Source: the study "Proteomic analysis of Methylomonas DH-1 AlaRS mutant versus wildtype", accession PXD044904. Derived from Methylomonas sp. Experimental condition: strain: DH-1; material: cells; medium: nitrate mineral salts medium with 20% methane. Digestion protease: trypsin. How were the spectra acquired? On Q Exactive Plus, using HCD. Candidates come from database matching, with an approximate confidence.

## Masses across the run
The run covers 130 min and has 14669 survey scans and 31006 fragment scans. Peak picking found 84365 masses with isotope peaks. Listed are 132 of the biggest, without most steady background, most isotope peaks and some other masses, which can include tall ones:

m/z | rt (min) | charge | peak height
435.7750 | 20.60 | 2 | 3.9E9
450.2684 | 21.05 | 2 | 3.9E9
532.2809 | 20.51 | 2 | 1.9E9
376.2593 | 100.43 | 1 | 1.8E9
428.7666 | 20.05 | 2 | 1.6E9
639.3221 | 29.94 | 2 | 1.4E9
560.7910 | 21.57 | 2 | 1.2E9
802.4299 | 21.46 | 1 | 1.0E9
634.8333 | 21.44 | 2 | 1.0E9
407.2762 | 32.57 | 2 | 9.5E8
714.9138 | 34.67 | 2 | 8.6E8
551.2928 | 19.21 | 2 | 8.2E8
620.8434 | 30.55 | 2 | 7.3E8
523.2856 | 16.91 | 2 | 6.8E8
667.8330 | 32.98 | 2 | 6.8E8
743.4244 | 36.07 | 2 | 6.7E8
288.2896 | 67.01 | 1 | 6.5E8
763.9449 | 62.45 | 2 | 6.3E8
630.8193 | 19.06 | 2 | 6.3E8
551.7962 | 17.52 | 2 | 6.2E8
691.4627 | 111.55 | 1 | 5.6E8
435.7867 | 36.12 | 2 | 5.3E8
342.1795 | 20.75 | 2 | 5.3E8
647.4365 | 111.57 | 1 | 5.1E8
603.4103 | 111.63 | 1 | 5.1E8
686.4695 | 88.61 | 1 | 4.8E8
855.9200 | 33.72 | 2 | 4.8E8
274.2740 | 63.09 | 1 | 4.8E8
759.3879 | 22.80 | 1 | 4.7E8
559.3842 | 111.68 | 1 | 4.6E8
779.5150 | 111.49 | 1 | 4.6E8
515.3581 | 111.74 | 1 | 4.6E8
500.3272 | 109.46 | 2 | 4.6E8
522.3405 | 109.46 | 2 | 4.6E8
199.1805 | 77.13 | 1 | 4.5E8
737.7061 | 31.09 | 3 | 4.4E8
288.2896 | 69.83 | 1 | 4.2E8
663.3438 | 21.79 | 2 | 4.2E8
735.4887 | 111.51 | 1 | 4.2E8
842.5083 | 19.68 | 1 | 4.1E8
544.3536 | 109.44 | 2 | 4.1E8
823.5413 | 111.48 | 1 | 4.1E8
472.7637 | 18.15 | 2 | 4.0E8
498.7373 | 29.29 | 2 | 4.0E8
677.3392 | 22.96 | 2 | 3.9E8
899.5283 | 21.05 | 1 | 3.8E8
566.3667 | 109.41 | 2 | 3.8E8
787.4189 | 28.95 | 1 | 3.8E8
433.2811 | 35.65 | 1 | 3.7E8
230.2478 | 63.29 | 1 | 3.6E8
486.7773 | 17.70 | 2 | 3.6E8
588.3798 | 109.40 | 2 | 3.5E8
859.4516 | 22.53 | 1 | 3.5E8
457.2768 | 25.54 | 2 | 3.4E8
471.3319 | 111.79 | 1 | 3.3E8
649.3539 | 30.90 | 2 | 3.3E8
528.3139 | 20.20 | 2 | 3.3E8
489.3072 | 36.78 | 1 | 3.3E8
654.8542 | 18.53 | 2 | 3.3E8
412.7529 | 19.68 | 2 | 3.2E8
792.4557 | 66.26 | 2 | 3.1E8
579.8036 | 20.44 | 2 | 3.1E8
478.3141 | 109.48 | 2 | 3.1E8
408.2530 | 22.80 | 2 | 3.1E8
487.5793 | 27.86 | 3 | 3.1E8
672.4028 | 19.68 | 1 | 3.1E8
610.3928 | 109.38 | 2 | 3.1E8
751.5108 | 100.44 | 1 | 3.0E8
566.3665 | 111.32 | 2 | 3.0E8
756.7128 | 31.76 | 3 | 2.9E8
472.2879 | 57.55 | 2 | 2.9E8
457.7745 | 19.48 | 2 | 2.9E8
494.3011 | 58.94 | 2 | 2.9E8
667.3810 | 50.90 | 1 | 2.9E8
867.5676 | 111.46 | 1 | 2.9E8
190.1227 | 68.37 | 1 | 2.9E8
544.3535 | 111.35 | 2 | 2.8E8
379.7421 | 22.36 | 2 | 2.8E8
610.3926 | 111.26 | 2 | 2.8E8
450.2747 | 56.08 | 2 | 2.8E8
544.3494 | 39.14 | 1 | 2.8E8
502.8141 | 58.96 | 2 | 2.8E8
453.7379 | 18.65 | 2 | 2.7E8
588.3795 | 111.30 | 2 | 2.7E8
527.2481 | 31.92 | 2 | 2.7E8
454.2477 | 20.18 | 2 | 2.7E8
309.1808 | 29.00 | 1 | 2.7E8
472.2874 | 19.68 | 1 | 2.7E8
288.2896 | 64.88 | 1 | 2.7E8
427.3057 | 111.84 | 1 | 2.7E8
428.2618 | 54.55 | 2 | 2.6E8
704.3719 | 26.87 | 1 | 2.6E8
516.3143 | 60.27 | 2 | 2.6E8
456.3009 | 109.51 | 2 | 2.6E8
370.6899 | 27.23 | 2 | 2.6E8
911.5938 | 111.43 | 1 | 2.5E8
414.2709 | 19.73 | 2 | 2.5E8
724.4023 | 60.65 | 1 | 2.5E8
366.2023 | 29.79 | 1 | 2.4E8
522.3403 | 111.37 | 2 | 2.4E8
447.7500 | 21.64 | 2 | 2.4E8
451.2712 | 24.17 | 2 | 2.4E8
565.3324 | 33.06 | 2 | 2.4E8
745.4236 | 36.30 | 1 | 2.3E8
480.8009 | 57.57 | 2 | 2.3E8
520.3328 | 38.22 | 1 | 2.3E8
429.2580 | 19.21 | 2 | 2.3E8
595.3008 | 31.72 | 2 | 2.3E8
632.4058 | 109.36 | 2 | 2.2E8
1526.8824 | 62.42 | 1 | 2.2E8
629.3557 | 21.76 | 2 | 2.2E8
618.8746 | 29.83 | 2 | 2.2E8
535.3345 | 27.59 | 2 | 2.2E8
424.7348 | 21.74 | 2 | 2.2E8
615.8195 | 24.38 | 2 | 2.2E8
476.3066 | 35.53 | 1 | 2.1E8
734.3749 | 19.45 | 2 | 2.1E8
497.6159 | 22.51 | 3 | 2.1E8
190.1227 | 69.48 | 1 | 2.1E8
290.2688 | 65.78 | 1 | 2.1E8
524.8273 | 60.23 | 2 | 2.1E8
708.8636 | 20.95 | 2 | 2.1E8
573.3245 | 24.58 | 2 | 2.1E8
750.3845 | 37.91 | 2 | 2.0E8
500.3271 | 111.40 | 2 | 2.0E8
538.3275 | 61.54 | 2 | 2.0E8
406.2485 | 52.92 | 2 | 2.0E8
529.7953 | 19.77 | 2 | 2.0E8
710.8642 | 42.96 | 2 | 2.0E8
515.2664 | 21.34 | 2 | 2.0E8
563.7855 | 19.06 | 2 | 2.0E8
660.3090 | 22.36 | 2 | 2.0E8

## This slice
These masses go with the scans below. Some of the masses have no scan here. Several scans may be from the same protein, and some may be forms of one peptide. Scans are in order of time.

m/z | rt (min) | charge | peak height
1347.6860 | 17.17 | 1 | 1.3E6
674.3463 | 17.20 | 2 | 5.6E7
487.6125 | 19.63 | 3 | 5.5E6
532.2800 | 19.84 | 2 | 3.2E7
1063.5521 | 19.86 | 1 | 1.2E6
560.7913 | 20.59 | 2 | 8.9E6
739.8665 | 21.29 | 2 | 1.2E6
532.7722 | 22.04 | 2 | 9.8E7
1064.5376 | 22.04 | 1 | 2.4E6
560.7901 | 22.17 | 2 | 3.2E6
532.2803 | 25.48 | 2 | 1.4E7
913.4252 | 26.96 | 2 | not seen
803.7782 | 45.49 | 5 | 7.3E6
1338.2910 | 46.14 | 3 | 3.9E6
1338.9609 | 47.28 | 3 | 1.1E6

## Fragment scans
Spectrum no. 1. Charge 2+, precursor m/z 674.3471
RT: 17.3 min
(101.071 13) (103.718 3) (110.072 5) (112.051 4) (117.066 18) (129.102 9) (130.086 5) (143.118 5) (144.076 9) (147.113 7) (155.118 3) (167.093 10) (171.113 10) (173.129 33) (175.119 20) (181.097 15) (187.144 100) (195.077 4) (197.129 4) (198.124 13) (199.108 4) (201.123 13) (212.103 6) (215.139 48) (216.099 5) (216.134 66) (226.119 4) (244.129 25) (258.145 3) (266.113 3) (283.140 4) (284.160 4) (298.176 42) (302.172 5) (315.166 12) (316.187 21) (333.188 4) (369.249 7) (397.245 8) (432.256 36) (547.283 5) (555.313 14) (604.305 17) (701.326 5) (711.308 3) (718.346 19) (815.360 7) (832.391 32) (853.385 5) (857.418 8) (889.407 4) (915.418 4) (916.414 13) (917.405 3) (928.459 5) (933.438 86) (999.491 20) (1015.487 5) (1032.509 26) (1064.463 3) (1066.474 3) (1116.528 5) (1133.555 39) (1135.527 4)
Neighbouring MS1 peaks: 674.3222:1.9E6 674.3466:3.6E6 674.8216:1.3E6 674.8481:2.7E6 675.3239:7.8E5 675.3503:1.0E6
Possible peptides:
  TLTVTNNGDSAVR (0.99)
From: Methane monooxygenase/ammonia monooxygenase subunit B (A1356_09490, A0A291IPR5, Methylomonas koyamae)
Annotated peaks:
(101.071 13)[?] (103.718 3)[?] (110.072 5)[?] (112.051 4)[?] (117.066 18)[?] (129.102 9)[?] (130.086 5)[?] (143.118 5)[int(AV-CO)] (144.076 9)[?] (147.113 7)[?] (155.118 3)[?] (167.093 10)[?] (171.113 10)[int(AV)] (173.129 33)[int(TV-CO)] (175.119 20)[y1] (181.097 15)[?] (187.144 100)[a2] (195.077 4)[?] (197.129 4)[b2-H2O] (198.124 13)[?] (199.108 4)[?] (201.123 13)[int(TV)] (212.103 6)[?] (215.139 48)[b2] (216.099 5)[int(TN)] (216.134 66)[?] (226.119 4)[?] (244.129 25)[?] (258.145 3)[int(SAV)] (266.113 3)[?] (283.140 4)[?] (284.160 4)[int(TVT-H2O)] (298.176 42)[b3-H2O] (302.172 5)[int(TVT)] (315.166 12)[int(VTN)] (316.187 21)[b3] (333.188 4)[?] (369.249 7)[?] (397.245 8)[b4-H2O] (432.256 36)[y4] (547.283 5)[y5] (555.313 14)[?] (604.305 17)[y6] (701.326 5)[y7-NH3] (711.308 3)[?] (718.346 19)[y7] (815.360 7)[y8-NH3] (832.391 32)[y8] (853.385 5)[?] (857.418 8)[?] (889.407 4)[?] (915.418 4)[?] (916.414 13)[y9-NH3] (917.405 3)[?] (928.459 5)[?] (933.438 86)[y9] (999.491 20)[?] (1015.487 5)[y10-NH3] (1032.509 26)[y10] (1064.463 3)[?] (1066.474 3)[?] (1116.528 5)[y11-NH3] (1133.555 39)[y11] (1135.527 4)[?]

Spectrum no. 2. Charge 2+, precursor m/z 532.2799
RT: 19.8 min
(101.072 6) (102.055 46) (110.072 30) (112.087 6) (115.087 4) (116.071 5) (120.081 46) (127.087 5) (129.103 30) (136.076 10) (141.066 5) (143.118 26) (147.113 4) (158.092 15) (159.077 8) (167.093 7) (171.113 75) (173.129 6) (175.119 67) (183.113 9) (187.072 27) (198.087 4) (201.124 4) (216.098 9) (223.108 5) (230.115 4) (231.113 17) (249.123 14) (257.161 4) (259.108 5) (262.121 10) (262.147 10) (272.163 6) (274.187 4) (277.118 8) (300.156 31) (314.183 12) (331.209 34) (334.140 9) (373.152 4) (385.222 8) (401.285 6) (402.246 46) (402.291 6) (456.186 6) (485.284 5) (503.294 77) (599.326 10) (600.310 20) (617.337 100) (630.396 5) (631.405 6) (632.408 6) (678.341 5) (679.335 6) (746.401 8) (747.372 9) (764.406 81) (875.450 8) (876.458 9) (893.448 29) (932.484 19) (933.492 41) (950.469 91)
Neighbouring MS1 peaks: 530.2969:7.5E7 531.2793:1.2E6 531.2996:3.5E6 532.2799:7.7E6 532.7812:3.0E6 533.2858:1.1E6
Possible peptides:
  LGEFNTAGVR (0.99)
From: Methane monooxygenase/ammonia monooxygenase subunit B (A1356_09490, A0A291IPR5, Methylomonas koyamae)
Annotated peaks:
(101.072 6)[?] (102.055 46)[immonium E] (110.072 30)[?] (112.087 6)[immonium R-NH3] (115.087 4)[?] (116.071 5)[?] (120.081 46)[immonium F] (127.087 5)[?] (129.103 30)[?] (136.076 10)[?] (141.066 5)[?] (143.118 26)[a2] (147.113 4)[?] (158.092 15)[y1-NH3] (159.077 8)[int(GE-CO)] (167.093 7)[?] (171.113 75)[b2] (173.129 6)[?] (175.119 67)[y1] (183.113 9)[?] (187.072 27)[int(GE)] (198.087 4)[int(NT-H2O)] (201.124 4)[?] (216.098 9)[int(NT)] (223.108 5)[?] (230.115 4)[int(TAG)] (231.113 17)[?] (249.123 14)[int(EF-CO)] (257.161 4)[y2-NH3] (259.108 5)[int(EF-H2O)] (262.121 10)[int(FN)] (262.147 10)[?] (272.163 6)[a3] (274.187 4)[y2] (277.118 8)[int(EF)] (300.156 31)[b3] (314.183 12)[y3-NH3] (331.209 34)[y3] (334.140 9)[int(GEF)] (373.152 4)[?] (385.222 8)[y4-NH3] (401.285 6)[?] (402.246 46)[y4] (402.291 6)[?] (456.186 6)[?] (485.284 5)[y5-H2O] (503.294 77)[y5] (599.326 10)[y6-H2O] (600.310 20)[y6-NH3] (617.337 100)[y6] (630.396 5)[?] (631.405 6)[?] (632.408 6)[?] (678.341 5)[?] (679.335 6)[?] (746.401 8)[y7-H2O] (747.372 9)[y7-NH3] (764.406 81)[y7] (875.450 8)[?] (876.458 9)[?] (893.448 29)[y8] (932.484 19)[?] (933.492 41)[?] (950.469 91)[y9]

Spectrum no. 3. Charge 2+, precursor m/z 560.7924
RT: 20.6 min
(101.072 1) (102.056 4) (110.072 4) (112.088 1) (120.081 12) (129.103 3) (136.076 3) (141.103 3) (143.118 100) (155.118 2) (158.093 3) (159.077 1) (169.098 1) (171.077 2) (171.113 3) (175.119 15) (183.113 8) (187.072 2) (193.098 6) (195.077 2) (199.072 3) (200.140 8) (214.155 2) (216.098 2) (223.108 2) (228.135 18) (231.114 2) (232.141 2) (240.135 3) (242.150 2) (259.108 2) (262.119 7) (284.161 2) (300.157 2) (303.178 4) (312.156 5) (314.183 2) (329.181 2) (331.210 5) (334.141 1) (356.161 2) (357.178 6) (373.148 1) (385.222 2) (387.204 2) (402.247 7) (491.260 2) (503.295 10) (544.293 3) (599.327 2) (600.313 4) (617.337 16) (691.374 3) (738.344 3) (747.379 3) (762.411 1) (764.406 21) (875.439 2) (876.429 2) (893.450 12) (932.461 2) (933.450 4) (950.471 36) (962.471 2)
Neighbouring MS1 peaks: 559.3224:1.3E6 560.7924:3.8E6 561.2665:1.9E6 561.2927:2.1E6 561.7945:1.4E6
Compared with scan 2, this peptide measures about 57.03 Da heavier. Recurring here: scan 2's y1, y3, y4, y5, y6, y7, y8 and y9. Moved by the same mass: that scan's b2 to 228.135, b3 to 357.178.
Possible peptides:
  [Carbamidomethyl]-LGEFNTAGVR (0.80)
From: Methane monooxygenase/ammonia monooxygenase subunit B (A1356_09490, A0A291IPR5, Methylomonas koyamae), if the peptide is right
Annotated peaks:
(101.072 1)[?] (102.056 4)[immonium E] (110.072 4)[?] (112.088 1)[immonium R-NH3] (120.081 12)[immonium F] (129.103 3)[?] (136.076 3)[?] (141.103 3)[?] (143.118 100)[a1] (155.118 2)[?] (158.093 3)[y1-NH3] (159.077 1)[int(GE-CO)] (169.098 1)[?] (171.077 2)[?] (171.113 3)[b1] (175.119 15)[y1] (183.113 8)[?] (187.072 2)[int(GE)] (193.098 6)[?] (195.077 2)[?] (199.072 3)[?] (200.140 8)[a2] (214.155 2)[?] (216.098 2)[int(NT)] (223.108 2)[?] (228.135 18)[b2] (231.114 2)[?] (232.141 2)[?] (240.135 3)[?] (242.150 2)[?] (259.108 2)[?] (262.119 7)[int(FN)] (284.161 2)[?] (300.157 2)[?] (303.178 4)[?] (312.156 5)[?] (314.183 2)[y3-NH3] (329.181 2)[a3] (331.210 5)[y3] (334.141 1)[int(GEF)] (356.161 2)[?] (357.178 6)[b3] (373.148 1)[?] (385.222 2)[y4-NH3] (387.204 2)[?] (402.247 7)[y4] (491.260 2)[?] (503.295 10)[y5] (544.293 3)[?] (599.327 2)[y6-H2O] (600.313 4)[y6-NH3] (617.337 16)[y6] (691.374 3)[?] (738.344 3)[?] (747.379 3)[y7-NH3] (762.411 1)[?] (764.406 21)[y7] (875.439 2)[y8-H2O] (876.429 2)[y8-NH3] (893.450 12)[y8] (932.461 2)[y9-H2O] (933.450 4)[y9-NH3] (950.471 36)[y9] (962.471 2)[?]

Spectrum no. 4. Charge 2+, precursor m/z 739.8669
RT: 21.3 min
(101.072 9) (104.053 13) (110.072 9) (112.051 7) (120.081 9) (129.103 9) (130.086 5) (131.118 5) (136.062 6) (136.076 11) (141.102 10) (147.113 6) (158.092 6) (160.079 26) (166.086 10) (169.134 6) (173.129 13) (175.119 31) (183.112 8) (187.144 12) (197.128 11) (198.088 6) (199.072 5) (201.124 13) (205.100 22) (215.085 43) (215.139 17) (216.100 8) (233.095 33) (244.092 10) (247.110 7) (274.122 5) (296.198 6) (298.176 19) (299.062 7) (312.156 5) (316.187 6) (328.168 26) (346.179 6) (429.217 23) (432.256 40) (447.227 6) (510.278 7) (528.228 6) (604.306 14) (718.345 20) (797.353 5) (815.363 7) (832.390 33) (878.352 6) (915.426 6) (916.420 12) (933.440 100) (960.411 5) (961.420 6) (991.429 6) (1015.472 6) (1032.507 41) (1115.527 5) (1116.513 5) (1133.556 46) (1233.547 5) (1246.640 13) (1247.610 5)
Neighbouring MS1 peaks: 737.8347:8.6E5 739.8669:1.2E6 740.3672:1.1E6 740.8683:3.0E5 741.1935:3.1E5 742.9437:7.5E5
Against scan 1, the neutral mass is about 131.04 Da heavier. The peaks in common include that scan's y1, y4, y6, y7, y8, y9, y10 and y11. Moved by the same mass: that scan's b2 to 346.179 (b3 here), b3 to 447.227 (b4 here).
Possible peptides:
  MTLTVTNNGDSAVR (0.99)
From: Methane monooxygenase/ammonia monooxygenase subunit B (A1356_09490, A0A291IPR5, Methylomonas koyamae)
Annotated peaks:
(101.072 9)[?] (104.053 13)[immonium M] (110.072 9)[?] (112.051 7)[?] (120.081 9)[?] (129.103 9)[?] (130.086 5)[?] (131.118 5)[?] (136.062 6)[?] (136.076 11)[?] (141.102 10)[?] (147.113 6)[?] (158.092 6)[y1-NH3] (160.079 26)[?] (166.086 10)[?] (169.134 6)[?] (173.129 13)[int(TV-CO)] (175.119 31)[y1] (183.112 8)[int(TV-H2O)] (187.144 12)[int(TL-CO)] (197.128 11)[int(TL-H2O)] (198.088 6)[?] (199.072 5)[?] (201.124 13)[int(TV)] (205.100 22)[a2] (215.085 43)[b2-H2O] (215.139 17)[int(TL)] (216.100 8)[?] (233.095 33)[b2] (244.092 10)[?] (247.110 7)[?] (274.122 5)[?] (296.198 6)[?] (298.176 19)[int(TLT-H2O)] (299.062 7)[?] (312.156 5)[?] (316.187 6)[int(TLT)] (328.168 26)[b3-H2O] (346.179 6)[b3] (429.217 23)[b4-H2O] (432.256 40)[y4] (447.227 6)[b4] (510.278 7)[?] (528.228 6)[?] (604.306 14)[y6] (718.345 20)[y7] (797.353 5)[?] (815.363 7)[y8-NH3] (832.390 33)[y8] (878.352 6)[?] (915.426 6)[b9-NH3] (916.420 12)[y9-NH3] (933.440 100)[y9] (960.411 5)[?] (961.420 6)[?] (991.429 6)[?] (1015.472 6)[y10-NH3] (1032.507 41)[y10] (1115.527 5)[?] (1116.513 5)[?] (1133.556 46)[y11] (1233.547 5)[?] (1246.640 13)[y12] (1247.610 5)[?]

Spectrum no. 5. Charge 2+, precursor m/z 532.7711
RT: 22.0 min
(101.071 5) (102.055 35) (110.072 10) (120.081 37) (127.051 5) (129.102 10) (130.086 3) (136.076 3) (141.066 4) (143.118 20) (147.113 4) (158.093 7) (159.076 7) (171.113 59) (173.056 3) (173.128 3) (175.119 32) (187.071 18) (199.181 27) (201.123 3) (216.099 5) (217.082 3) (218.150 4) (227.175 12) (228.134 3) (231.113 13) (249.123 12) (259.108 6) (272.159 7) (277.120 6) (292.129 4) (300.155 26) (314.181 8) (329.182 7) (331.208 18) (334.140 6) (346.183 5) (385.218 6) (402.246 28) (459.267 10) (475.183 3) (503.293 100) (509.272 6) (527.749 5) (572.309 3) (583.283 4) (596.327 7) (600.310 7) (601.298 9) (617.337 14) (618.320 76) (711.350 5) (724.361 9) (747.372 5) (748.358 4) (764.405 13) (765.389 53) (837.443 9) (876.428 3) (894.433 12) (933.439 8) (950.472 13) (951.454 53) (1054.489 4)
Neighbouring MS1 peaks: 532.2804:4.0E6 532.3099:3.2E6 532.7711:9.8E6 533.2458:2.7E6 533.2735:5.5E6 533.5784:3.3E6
Compared with scan 2, this peptide measures about 0.98 Da heavier. Recurring here: that scan's b2, b3, y1, y3, y4 and y5. Shifted by that mass: scan 2's y6 to 618.320, y7 to 765.389, y8 to 894.433, y9 to 951.454.
Possible peptides:
  LGEFN[Deamidated]TAGVR (0.99)
From: Methane monooxygenase/ammonia monooxygenase subunit B (A1356_09490, A0A291IPR5, Methylomonas koyamae)
Annotated peaks:
(101.071 5)[?] (102.055 35)[immonium E] (110.072 10)[?] (120.081 37)[immonium F] (127.051 5)[?] (129.102 10)[?] (130.086 3)[?] (136.076 3)[?] (141.066 4)[?] (143.118 20)[a2] (147.113 4)[?] (158.093 7)[y1-NH3] (159.076 7)[int(GE-CO)] (171.113 59)[b2] (173.056 3)[?] (173.128 3)[?] (175.119 32)[y1] (187.071 18)[int(GE)] (199.181 27)[?] (201.123 3)[?] (216.099 5)[?] (217.082 3)[int(N[Deamidated]T)] (218.150 4)[?] (227.175 12)[?] (228.134 3)[int(AGV)] (231.113 13)[?] (249.123 12)[int(EF-CO)] (259.108 6)[int(EF-H2O)] (272.159 7)[a3] (277.120 6)[int(EF)] (292.129 4)[?] (300.155 26)[b3] (314.181 8)[y3-NH3] (329.182 7)[int(TAGV)] (331.208 18)[y3] (334.140 6)[int(GEF)] (346.183 5)[?] (385.218 6)[y4-NH3] (402.246 28)[y4] (459.267 10)[?] (475.183 3)[?] (503.293 100)[y5] (509.272 6)[?] (527.749 5)[?] (572.309 3)[?] (583.283 4)[?] (596.327 7)[?] (600.310 7)[y6-H2O] (601.298 9)[y6-NH3] (617.337 14)[?] (618.320 76)[y6] (711.350 5)[?] (724.361 9)[?] (747.372 5)[y7-H2O] (748.358 4)[y7-NH3] (764.405 13)[?] (765.389 53)[y7] (837.443 9)[?] (876.428 3)[y8-H2O] (894.433 12)[y8] (933.439 8)[y9-H2O] (950.472 13)[?] (951.454 53)[y9] (1054.489 4)[?]

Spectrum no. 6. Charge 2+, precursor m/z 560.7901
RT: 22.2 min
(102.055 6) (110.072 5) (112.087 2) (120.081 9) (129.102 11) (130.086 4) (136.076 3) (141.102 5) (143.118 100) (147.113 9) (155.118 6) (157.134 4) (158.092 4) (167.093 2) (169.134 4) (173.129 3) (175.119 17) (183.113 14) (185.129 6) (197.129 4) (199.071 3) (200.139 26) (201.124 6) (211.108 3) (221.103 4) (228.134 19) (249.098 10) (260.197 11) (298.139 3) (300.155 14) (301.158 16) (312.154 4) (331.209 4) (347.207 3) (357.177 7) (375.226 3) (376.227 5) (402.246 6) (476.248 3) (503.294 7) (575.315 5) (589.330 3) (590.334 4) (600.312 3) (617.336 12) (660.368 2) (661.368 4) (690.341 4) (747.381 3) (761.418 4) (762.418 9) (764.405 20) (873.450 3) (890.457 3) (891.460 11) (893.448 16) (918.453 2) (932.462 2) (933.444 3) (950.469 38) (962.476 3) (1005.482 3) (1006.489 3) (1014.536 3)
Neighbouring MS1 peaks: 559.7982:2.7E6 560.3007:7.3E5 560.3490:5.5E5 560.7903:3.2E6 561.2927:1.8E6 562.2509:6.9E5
Compared with scan 2, the neutral mass is about 57.02 Da heavier. Shared peaks include that scan's y1, y3, y4, y5, y6, y7, y8 and y9. Moved by the same mass: that scan's b2 to 228.134, b3 to 357.177.
Possible peptides:
  [Carbamidomethyl]-LGEFNTAGVR (0.80)
From: Methane monooxygenase/ammonia monooxygenase subunit B (A1356_09490, A0A291IPR5, Methylomonas koyamae), if the peptide is right
Annotated peaks:
(102.055 6)[immonium E] (110.072 5)[?] (112.087 2)[immonium R-NH3] (120.081 9)[immonium F] (129.102 11)[?] (130.086 4)[?] (136.076 3)[?] (141.102 5)[?] (143.118 100)[a1] (147.113 9)[?] (155.118 6)[?] (157.134 4)[?] (158.092 4)[y1-NH3] (167.093 2)[?] (169.134 4)[?] (173.129 3)[?] (175.119 17)[y1] (183.113 14)[?] (185.129 6)[?] (197.129 4)[?] (199.071 3)[?] (200.139 26)[a2] (201.124 6)[?] (211.108 3)[?] (221.103 4)[?] (228.134 19)[b2] (249.098 10)[?] (260.197 11)[?] (298.139 3)[?] (300.155 14)[?] (301.158 16)[?] (312.154 4)[?] (331.209 4)[y3] (347.207 3)[?] (357.177 7)[b3] (375.226 3)[?] (376.227 5)[?] (402.246 6)[y4] (476.248 3)[?] (503.294 7)[y5] (575.315 5)[?] (589.330 3)[?] (590.334 4)[?] (600.312 3)[y6-NH3] (617.336 12)[y6] (660.368 2)[?] (661.368 4)[?] (690.341 4)[?] (747.381 3)[y7-NH3] (761.418 4)[?] (762.418 9)[?] (764.405 20)[y7] (873.450 3)[?] (890.457 3)[?] (891.460 11)[?] (893.448 16)[y8] (918.453 2)[?] (932.462 2)[y9-H2O] (933.444 3)[y9-NH3] (950.469 38)[y9] (962.476 3)[?] (1005.482 3)[?] (1006.489 3)[?] (1014.536 3)[?]

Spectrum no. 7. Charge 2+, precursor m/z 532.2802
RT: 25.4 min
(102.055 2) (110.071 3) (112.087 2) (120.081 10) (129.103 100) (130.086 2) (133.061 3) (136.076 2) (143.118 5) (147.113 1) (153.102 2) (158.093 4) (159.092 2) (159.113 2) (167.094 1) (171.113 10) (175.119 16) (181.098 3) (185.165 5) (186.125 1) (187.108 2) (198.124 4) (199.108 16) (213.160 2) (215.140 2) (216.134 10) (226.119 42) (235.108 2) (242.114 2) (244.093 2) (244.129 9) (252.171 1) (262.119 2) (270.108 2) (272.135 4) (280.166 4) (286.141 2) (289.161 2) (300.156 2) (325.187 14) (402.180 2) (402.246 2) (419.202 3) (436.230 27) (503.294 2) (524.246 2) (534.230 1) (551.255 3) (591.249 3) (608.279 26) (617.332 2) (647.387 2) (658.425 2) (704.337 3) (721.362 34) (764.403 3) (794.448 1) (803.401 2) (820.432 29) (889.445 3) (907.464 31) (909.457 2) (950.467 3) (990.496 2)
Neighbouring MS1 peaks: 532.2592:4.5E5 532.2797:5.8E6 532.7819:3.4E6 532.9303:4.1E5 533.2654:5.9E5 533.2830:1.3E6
The same precursor as scan 2, but 6 min later. Recurring here: scan 2's b2, b3, y1, y4, y5, y6, y7 and y9.
Possible peptides:
  LGEFNTAGVR (0.90)
From: Methane monooxygenase/ammonia monooxygenase subunit B (A1356_09490, A0A291IPR5, Methylomonas koyamae)
Annotated peaks:
(102.055 2)[immonium E] (110.071 3)[?] (112.087 2)[immonium R-NH3] (120.081 10)[immonium F] (129.103 100)[?] (130.086 2)[?] (133.061 3)[?] (136.076 2)[?] (143.118 5)[a2] (147.113 1)[?] (153.102 2)[b2-H2O] (158.093 4)[y1-NH3] (159.092 2)[?] (159.113 2)[?] (167.094 1)[?] (171.113 10)[b2] (175.119 16)[y1] (181.098 3)[?] (185.165 5)[?] (186.125 1)[?] (187.108 2)[?] (198.124 4)[?] (199.108 16)[?] (213.160 2)[?] (215.140 2)[?] (216.134 10)[?] (226.119 42)[?] (235.108 2)[?] (242.114 2)[?] (244.093 2)[?] (244.129 9)[?] (252.171 1)[?] (262.119 2)[?] (270.108 2)[?] (272.135 4)[?] (280.166 4)[?] (286.141 2)[?] (289.161 2)[?] (300.156 2)[b3] (325.187 14)[?] (402.180 2)[?] (402.246 2)[y4] (419.202 3)[?] (436.230 27)[?] (503.294 2)[y5] (524.246 2)[?] (534.230 1)[?] (551.255 3)[?] (591.249 3)[?] (608.279 26)[?] (617.332 2)[y6] (647.387 2)[?] (658.425 2)[?] (704.337 3)[?] (721.362 34)[?] (764.403 3)[y7] (794.448 1)[?] (803.401 2)[?] (820.432 29)[?] (889.445 3)[b9] (907.464 31)[?] (909.457 2)[?] (950.467 3)[y9] (990.496 2)[?]

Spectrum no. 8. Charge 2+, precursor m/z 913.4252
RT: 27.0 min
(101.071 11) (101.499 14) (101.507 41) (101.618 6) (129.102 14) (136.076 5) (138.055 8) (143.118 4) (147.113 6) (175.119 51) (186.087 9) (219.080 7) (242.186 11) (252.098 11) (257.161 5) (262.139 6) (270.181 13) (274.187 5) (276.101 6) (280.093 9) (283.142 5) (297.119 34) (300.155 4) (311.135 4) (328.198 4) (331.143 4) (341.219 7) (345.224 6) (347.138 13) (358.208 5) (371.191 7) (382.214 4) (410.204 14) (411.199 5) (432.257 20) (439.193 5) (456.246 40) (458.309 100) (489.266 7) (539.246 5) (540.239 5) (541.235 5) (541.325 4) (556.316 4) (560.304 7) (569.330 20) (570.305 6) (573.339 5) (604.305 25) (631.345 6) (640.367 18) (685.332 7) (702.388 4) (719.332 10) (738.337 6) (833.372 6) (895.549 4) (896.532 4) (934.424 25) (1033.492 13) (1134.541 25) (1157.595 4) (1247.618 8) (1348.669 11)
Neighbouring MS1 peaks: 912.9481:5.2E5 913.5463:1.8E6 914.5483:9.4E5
Relative to scan 4, this peptide measures about 347.12 Da heavier. The peaks in common include scan 4's y1, y4 and y6.
Possible peptides:
  AM[Oxidation]QMTLTVTNN[Deamidated]GDSAVR (0.90)
  AMQM[Oxidation]TLTVTNN[Deamidated]GDSAVR (0.05)
The site of the modification is ambiguous.
From: Methane monooxygenase/ammonia monooxygenase subunit B (A1356_09490, A0A291IPR5, Methylomonas koyamae)
Annotated peaks under the best match:
(101.071 11)[immonium Q] (101.499 14)[?] (101.507 41)[?] (101.618 6)[?] (129.102 14)[?] (136.076 5)[?] (138.055 8)[?] (143.118 4)[?] (147.113 6)[?] (175.119 51)[y1] (186.087 9)[?] (219.080 7)[b2] (242.186 11)[?] (252.098 11)[?] (257.161 5)[y2-NH3] (262.139 6)[?] (270.181 13)[?] (274.187 5)[y2] (276.101 6)[?] (280.093 9)[?] (283.142 5)[b3-CH4SO] (297.119 34)[?] (300.155 4)[?] (311.135 4)[?] (328.198 4)[y3-NH3] (331.143 4)[?] (341.219 7)[?] (345.224 6)[y3] (347.138 13)[b3] (358.208 5)[?] (371.191 7)[?] (382.214 4)[?] (410.204 14)[?] (411.199 5)[?] (432.257 20)[y4] (439.193 5)[?] (456.246 40)[?] (458.309 100)[?] (489.266 7)[?] (539.246 5)[?] (540.239 5)[?] (541.235 5)[?] (541.325 4)[?] (556.316 4)[?] (560.304 7)[?] (569.330 20)[?] (570.305 6)[?] (573.339 5)[?] (604.305 25)[y6] (631.345 6)[?] (640.367 18)[?] (685.332 7)[?] (702.388 4)[?] (719.332 10)[y7] (738.337 6)[?] (833.372 6)[y8] (895.549 4)[?] (896.532 4)[?] (934.424 25)[y9] (1033.492 13)[y10] (1134.541 25)[y11] (1157.595 4)[?] (1247.618 8)[y12] (1348.669 11)[y13]

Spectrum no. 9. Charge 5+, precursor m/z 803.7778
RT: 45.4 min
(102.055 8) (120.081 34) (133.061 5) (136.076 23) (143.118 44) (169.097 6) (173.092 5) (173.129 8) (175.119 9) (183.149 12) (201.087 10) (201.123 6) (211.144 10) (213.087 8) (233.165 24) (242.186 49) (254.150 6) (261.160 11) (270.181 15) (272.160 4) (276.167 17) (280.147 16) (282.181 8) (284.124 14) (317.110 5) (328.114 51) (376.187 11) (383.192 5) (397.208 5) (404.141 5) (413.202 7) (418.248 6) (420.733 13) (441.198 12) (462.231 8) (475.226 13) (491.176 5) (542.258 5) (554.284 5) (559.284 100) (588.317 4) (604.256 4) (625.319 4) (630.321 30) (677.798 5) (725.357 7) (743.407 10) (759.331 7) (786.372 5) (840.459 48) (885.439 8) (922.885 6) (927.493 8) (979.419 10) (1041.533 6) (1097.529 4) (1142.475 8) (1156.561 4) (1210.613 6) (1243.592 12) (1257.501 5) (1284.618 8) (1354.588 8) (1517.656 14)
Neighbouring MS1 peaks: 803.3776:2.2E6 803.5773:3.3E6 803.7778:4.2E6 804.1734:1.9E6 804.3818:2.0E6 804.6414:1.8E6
Possible peptides:
  FLDPAVHEDDTNYPDDLLAEEGLTVSDNSPLAPGETR picked at isotope +2 (0.90)
From: Methane monooxygenase/ammonia monooxygenase subunit B (A1356_09490, A0A291IPR5, Methylomonas koyamae)
Annotated peaks:
(102.055 8)[immonium E] (120.081 34)[immonium F] (133.061 5)[?] (136.076 23)[immonium Y] (143.118 44)[?] (169.097 6)[int(PA)] (173.092 5)[int(AE-CO)] (173.129 8)[int(TV-CO)] (175.119 9)[y1] (183.149 12)[int(PL-CO)] (201.087 10)[int(AE)] (201.123 6)[int(TV)] (211.144 10)[int(PL)] (213.087 8)[int(DP)] (233.165 24)[a2] (242.186 49)[?] (254.150 6)[int(GLT-H2O)] (261.160 11)[b2] (270.181 15)[?] (272.160 4)[int(GLT)] (276.167 17)[y2] (280.147 16)[y5++] (282.181 8)[int(PLA)] (284.124 14)[int(DPA)] (317.110 5)[int(SDN)] (328.114 51)[int(PDD)] (376.187 11)[b3] (383.192 5)[int(DPAV)] (397.208 5)[int(LDPA)] (404.141 5)[int(SDNS)] (413.202 7)[?] (418.248 6)[?] (420.733 13)[y8++] (441.198 12)[int(PDDL)] (462.231 8)[y4] (475.226 13)[?] (491.176 5)[int(YPDD)] (542.258 5)[y5-NH3] (554.284 5)[int(PDDLL)] (559.284 100)[y5] (588.317 4)[?] (604.256 4)[?] (625.319 4)[int(PDDLLA)] (630.321 30)[y6] (677.798 5)[b12++] (725.357 7)[?] (743.407 10)[y7] (759.331 7)[b13++] (786.372 5)[?] (840.459 48)[y8] (885.439 8)[?] (922.885 6)[b16++] (927.493 8)[y9] (979.419 10)[b17++] (1041.533 6)[y10] (1097.529 4)[?] (1142.475 8)[?] (1156.561 4)[y11] (1210.613 6)[?] (1243.592 12)[y12] (1257.501 5)[?] (1284.618 8)[?] (1354.588 8)[b12] (1517.656 14)[b13]

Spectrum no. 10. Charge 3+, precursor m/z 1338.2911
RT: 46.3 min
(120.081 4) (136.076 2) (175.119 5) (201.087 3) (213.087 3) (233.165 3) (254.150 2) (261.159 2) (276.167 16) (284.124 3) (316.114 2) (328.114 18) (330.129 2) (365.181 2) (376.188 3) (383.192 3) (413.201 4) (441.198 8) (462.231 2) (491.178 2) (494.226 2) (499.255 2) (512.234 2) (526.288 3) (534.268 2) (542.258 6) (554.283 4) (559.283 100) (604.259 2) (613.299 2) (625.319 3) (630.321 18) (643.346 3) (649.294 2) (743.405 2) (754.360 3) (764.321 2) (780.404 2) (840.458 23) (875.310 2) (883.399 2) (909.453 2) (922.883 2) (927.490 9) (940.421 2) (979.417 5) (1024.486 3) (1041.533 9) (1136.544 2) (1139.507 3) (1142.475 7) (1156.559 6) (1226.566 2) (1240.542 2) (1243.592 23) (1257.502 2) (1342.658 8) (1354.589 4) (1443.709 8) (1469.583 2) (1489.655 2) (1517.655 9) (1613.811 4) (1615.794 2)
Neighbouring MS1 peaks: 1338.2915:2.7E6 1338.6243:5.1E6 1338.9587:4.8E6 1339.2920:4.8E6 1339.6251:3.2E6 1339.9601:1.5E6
Possible peptides:
  FLDPAVHEDDTNYPDDLLAEEGLTVSDNSPLAPGETR (0.99)
From: Methane monooxygenase/ammonia monooxygenase subunit B (A1356_09490, A0A291IPR5, Methylomonas koyamae)
Annotated peaks:
(120.081 4)[immonium F] (136.076 2)[immonium Y] (175.119 5)[y1] (201.087 3)[int(AE)] (213.087 3)[int(DP)] (233.165 3)[a2] (254.150 2)[?] (261.159 2)[b2] (276.167 16)[y2] (284.124 3)[int(DPA)] (316.114 2)[int(EEG)] (328.114 18)[int(PDD)] (330.129 2)[int(AEE)] (365.181 2)[?] (376.188 3)[b3] (383.192 3)[int(DPAV)] (413.201 4)[?] (441.198 8)[int(PDDL)] (462.231 2)[y4] (491.178 2)[int(YPDD)] (494.226 2)[?] (499.255 2)[?] (512.234 2)[?] (526.288 3)[?] (534.268 2)[int(PAVHE)] (542.258 6)[y5-NH3] (554.283 4)[int(PDDLL)] (559.283 100)[y5] (604.259 2)[?] (613.299 2)[y6-NH3] (625.319 3)[int(PDDLLA)] (630.321 18)[y6] (643.346 3)[b6] (649.294 2)[int(PAVHED)] (743.405 2)[y7] (754.360 3)[?] (764.321 2)[?] (780.404 2)[b7] (840.458 23)[y8] (875.310 2)[?] (883.399 2)[?] (909.453 2)[b8] (922.883 2)[b16++] (927.490 9)[y9] (940.421 2)[?] (979.417 5)[?] (1024.486 3)[?] (1041.533 9)[y10] (1136.544 2)[?] (1139.507 3)[b10] (1142.475 7)[?] (1156.559 6)[y11] (1226.566 2)[y12-NH3] (1240.542 2)[b11] (1243.592 23)[y12] (1257.502 2)[?] (1342.658 8)[y13] (1354.589 4)[b12] (1443.709 8)[y14] (1469.583 2)[?] (1489.655 2)[a13] (1517.655 9)[b13] (1613.811 4)[y16] (1615.794 2)[?]

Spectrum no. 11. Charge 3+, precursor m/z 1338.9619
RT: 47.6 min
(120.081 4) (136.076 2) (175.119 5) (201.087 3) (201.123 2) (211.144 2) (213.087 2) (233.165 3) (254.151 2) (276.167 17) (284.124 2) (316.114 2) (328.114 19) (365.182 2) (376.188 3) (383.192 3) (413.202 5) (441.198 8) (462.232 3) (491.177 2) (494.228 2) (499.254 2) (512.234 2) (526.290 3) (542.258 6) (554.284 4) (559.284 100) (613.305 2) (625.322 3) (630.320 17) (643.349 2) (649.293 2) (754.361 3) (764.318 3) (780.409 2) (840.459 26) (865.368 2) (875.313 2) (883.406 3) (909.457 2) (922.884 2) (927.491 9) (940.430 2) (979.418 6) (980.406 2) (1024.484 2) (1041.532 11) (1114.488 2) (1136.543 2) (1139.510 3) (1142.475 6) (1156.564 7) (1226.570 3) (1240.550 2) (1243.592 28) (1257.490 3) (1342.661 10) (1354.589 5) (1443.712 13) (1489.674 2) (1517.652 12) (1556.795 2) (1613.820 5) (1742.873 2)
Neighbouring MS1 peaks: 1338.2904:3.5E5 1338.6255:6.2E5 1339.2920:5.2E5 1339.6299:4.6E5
Possible peptides:
  FLDPAVHEDDTNYPDDLLAEEGLTVSDNSPLAPGETR picked at isotope +2 (0.99)
From: Methane monooxygenase/ammonia monooxygenase subunit B (A1356_09490, A0A291IPR5, Methylomonas koyamae)
Annotated peaks:
(120.081 4)[immonium F] (136.076 2)[immonium Y] (175.119 5)[y1] (201.087 3)[int(AE)] (201.123 2)[int(TV)] (211.144 2)[int(PL)] (213.087 2)[int(DP)] (233.165 3)[a2] (254.151 2)[?] (276.167 17)[y2] (284.124 2)[int(DPA)] (316.114 2)[int(EEG)] (328.114 19)[int(PDD)] (365.182 2)[?] (376.188 3)[b3] (383.192 3)[int(DPAV)] (413.202 5)[?] (441.198 8)[int(PDDL)] (462.232 3)[y4] (491.177 2)[int(YPDD)] (494.228 2)[?] (499.254 2)[?] (512.234 2)[?] (526.290 3)[?] (542.258 6)[y5-NH3] (554.284 4)[int(PDDLL)] (559.284 100)[y5] (613.305 2)[?] (625.322 3)[int(PDDLLA)] (630.320 17)[y6] (643.349 2)[b6] (649.293 2)[int(PAVHED)] (754.361 3)[?] (764.318 3)[?] (780.409 2)[b7] (840.459 26)[y8] (865.368 2)[b15++] (875.313 2)[?] (883.406 3)[?] (909.457 2)[b8] (922.884 2)[b16++] (927.491 9)[y9] (940.430 2)[?] (979.418 6)[b17++] (980.406 2)[?] (1024.484 2)[b9] (1041.532 11)[y10] (1114.488 2)[?] (1136.543 2)[?] (1139.510 3)[b10] (1142.475 6)[?] (1156.564 7)[y11] (1226.570 3)[y12-NH3] (1240.550 2)[b11] (1243.592 28)[y12] (1257.490 3)[?] (1342.661 10)[y13] (1354.589 5)[b12] (1443.712 13)[y14] (1489.674 2)[?] (1517.652 12)[b13] (1556.795 2)[y15] (1613.820 5)[y16] (1742.873 2)[y17]

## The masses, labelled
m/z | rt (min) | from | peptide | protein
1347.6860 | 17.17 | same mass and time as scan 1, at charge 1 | TLTVTNNGDSAVR | Methane monooxygenase/ammonia monooxygenase subunit B (A0A291IPR5)
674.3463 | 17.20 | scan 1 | TLTVTNNGDSAVR | Methane monooxygenase/ammonia monooxygenase subunit B (A0A291IPR5)
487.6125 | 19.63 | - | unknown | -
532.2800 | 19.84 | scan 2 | LGEFNTAGVR | Methane monooxygenase/ammonia monooxygenase subunit B (A0A291IPR5)
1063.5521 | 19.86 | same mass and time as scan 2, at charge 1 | LGEFNTAGVR | Methane monooxygenase/ammonia monooxygenase subunit B (A0A291IPR5)
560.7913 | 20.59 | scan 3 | [Carbamidomethyl]-LGEFNTAGVR (uncertain) | Methane monooxygenase/ammonia monooxygenase subunit B (A0A291IPR5), if the peptide is right
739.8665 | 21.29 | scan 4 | MTLTVTNNGDSAVR | Methane monooxygenase/ammonia monooxygenase subunit B (A0A291IPR5)
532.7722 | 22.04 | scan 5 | LGEFN[Deamidated]TAGVR | Methane monooxygenase/ammonia monooxygenase subunit B (A0A291IPR5)
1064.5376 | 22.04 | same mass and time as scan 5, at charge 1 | LGEFN[Deamidated]TAGVR | Methane monooxygenase/ammonia monooxygenase subunit B (A0A291IPR5)
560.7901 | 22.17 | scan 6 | [Carbamidomethyl]-LGEFNTAGVR (uncertain) | Methane monooxygenase/ammonia monooxygenase subunit B (A0A291IPR5), if the peptide is right
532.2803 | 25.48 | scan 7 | LGEFNTAGVR | Methane monooxygenase/ammonia monooxygenase subunit B (A0A291IPR5)
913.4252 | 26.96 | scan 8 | AM[Oxidation]QMTLTVTNN[Deamidated]GDSAVR (site uncertain) | Methane monooxygenase/ammonia monooxygenase subunit B (A0A291IPR5)
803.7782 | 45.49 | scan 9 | FLDPAVHEDDTNYPDDLLAEEGLTVSDNSPLAPGETR picked at isotope +2 | Methane monooxygenase/ammonia monooxygenase subunit B (A0A291IPR5)
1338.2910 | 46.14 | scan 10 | FLDPAVHEDDTNYPDDLLAEEGLTVSDNSPLAPGETR | Methane monooxygenase/ammonia monooxygenase subunit B (A0A291IPR5)
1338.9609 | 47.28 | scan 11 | FLDPAVHEDDTNYPDDLLAEEGLTVSDNSPLAPGETR picked at isotope +2 | Methane monooxygenase/ammonia monooxygenase subunit B (A0A291IPR5)

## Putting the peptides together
- Scans 1, 2, 4, 5, 7, 8, 9, 10 and 11: 5 peptides of Methane monooxygenase/ammonia monooxygenase subunit B (A1356_09490, A0A291IPR5, Methylomonas koyamae). These scans cover residues 297-360 of its 414 residues. Scans 3 and 6 may belong here too.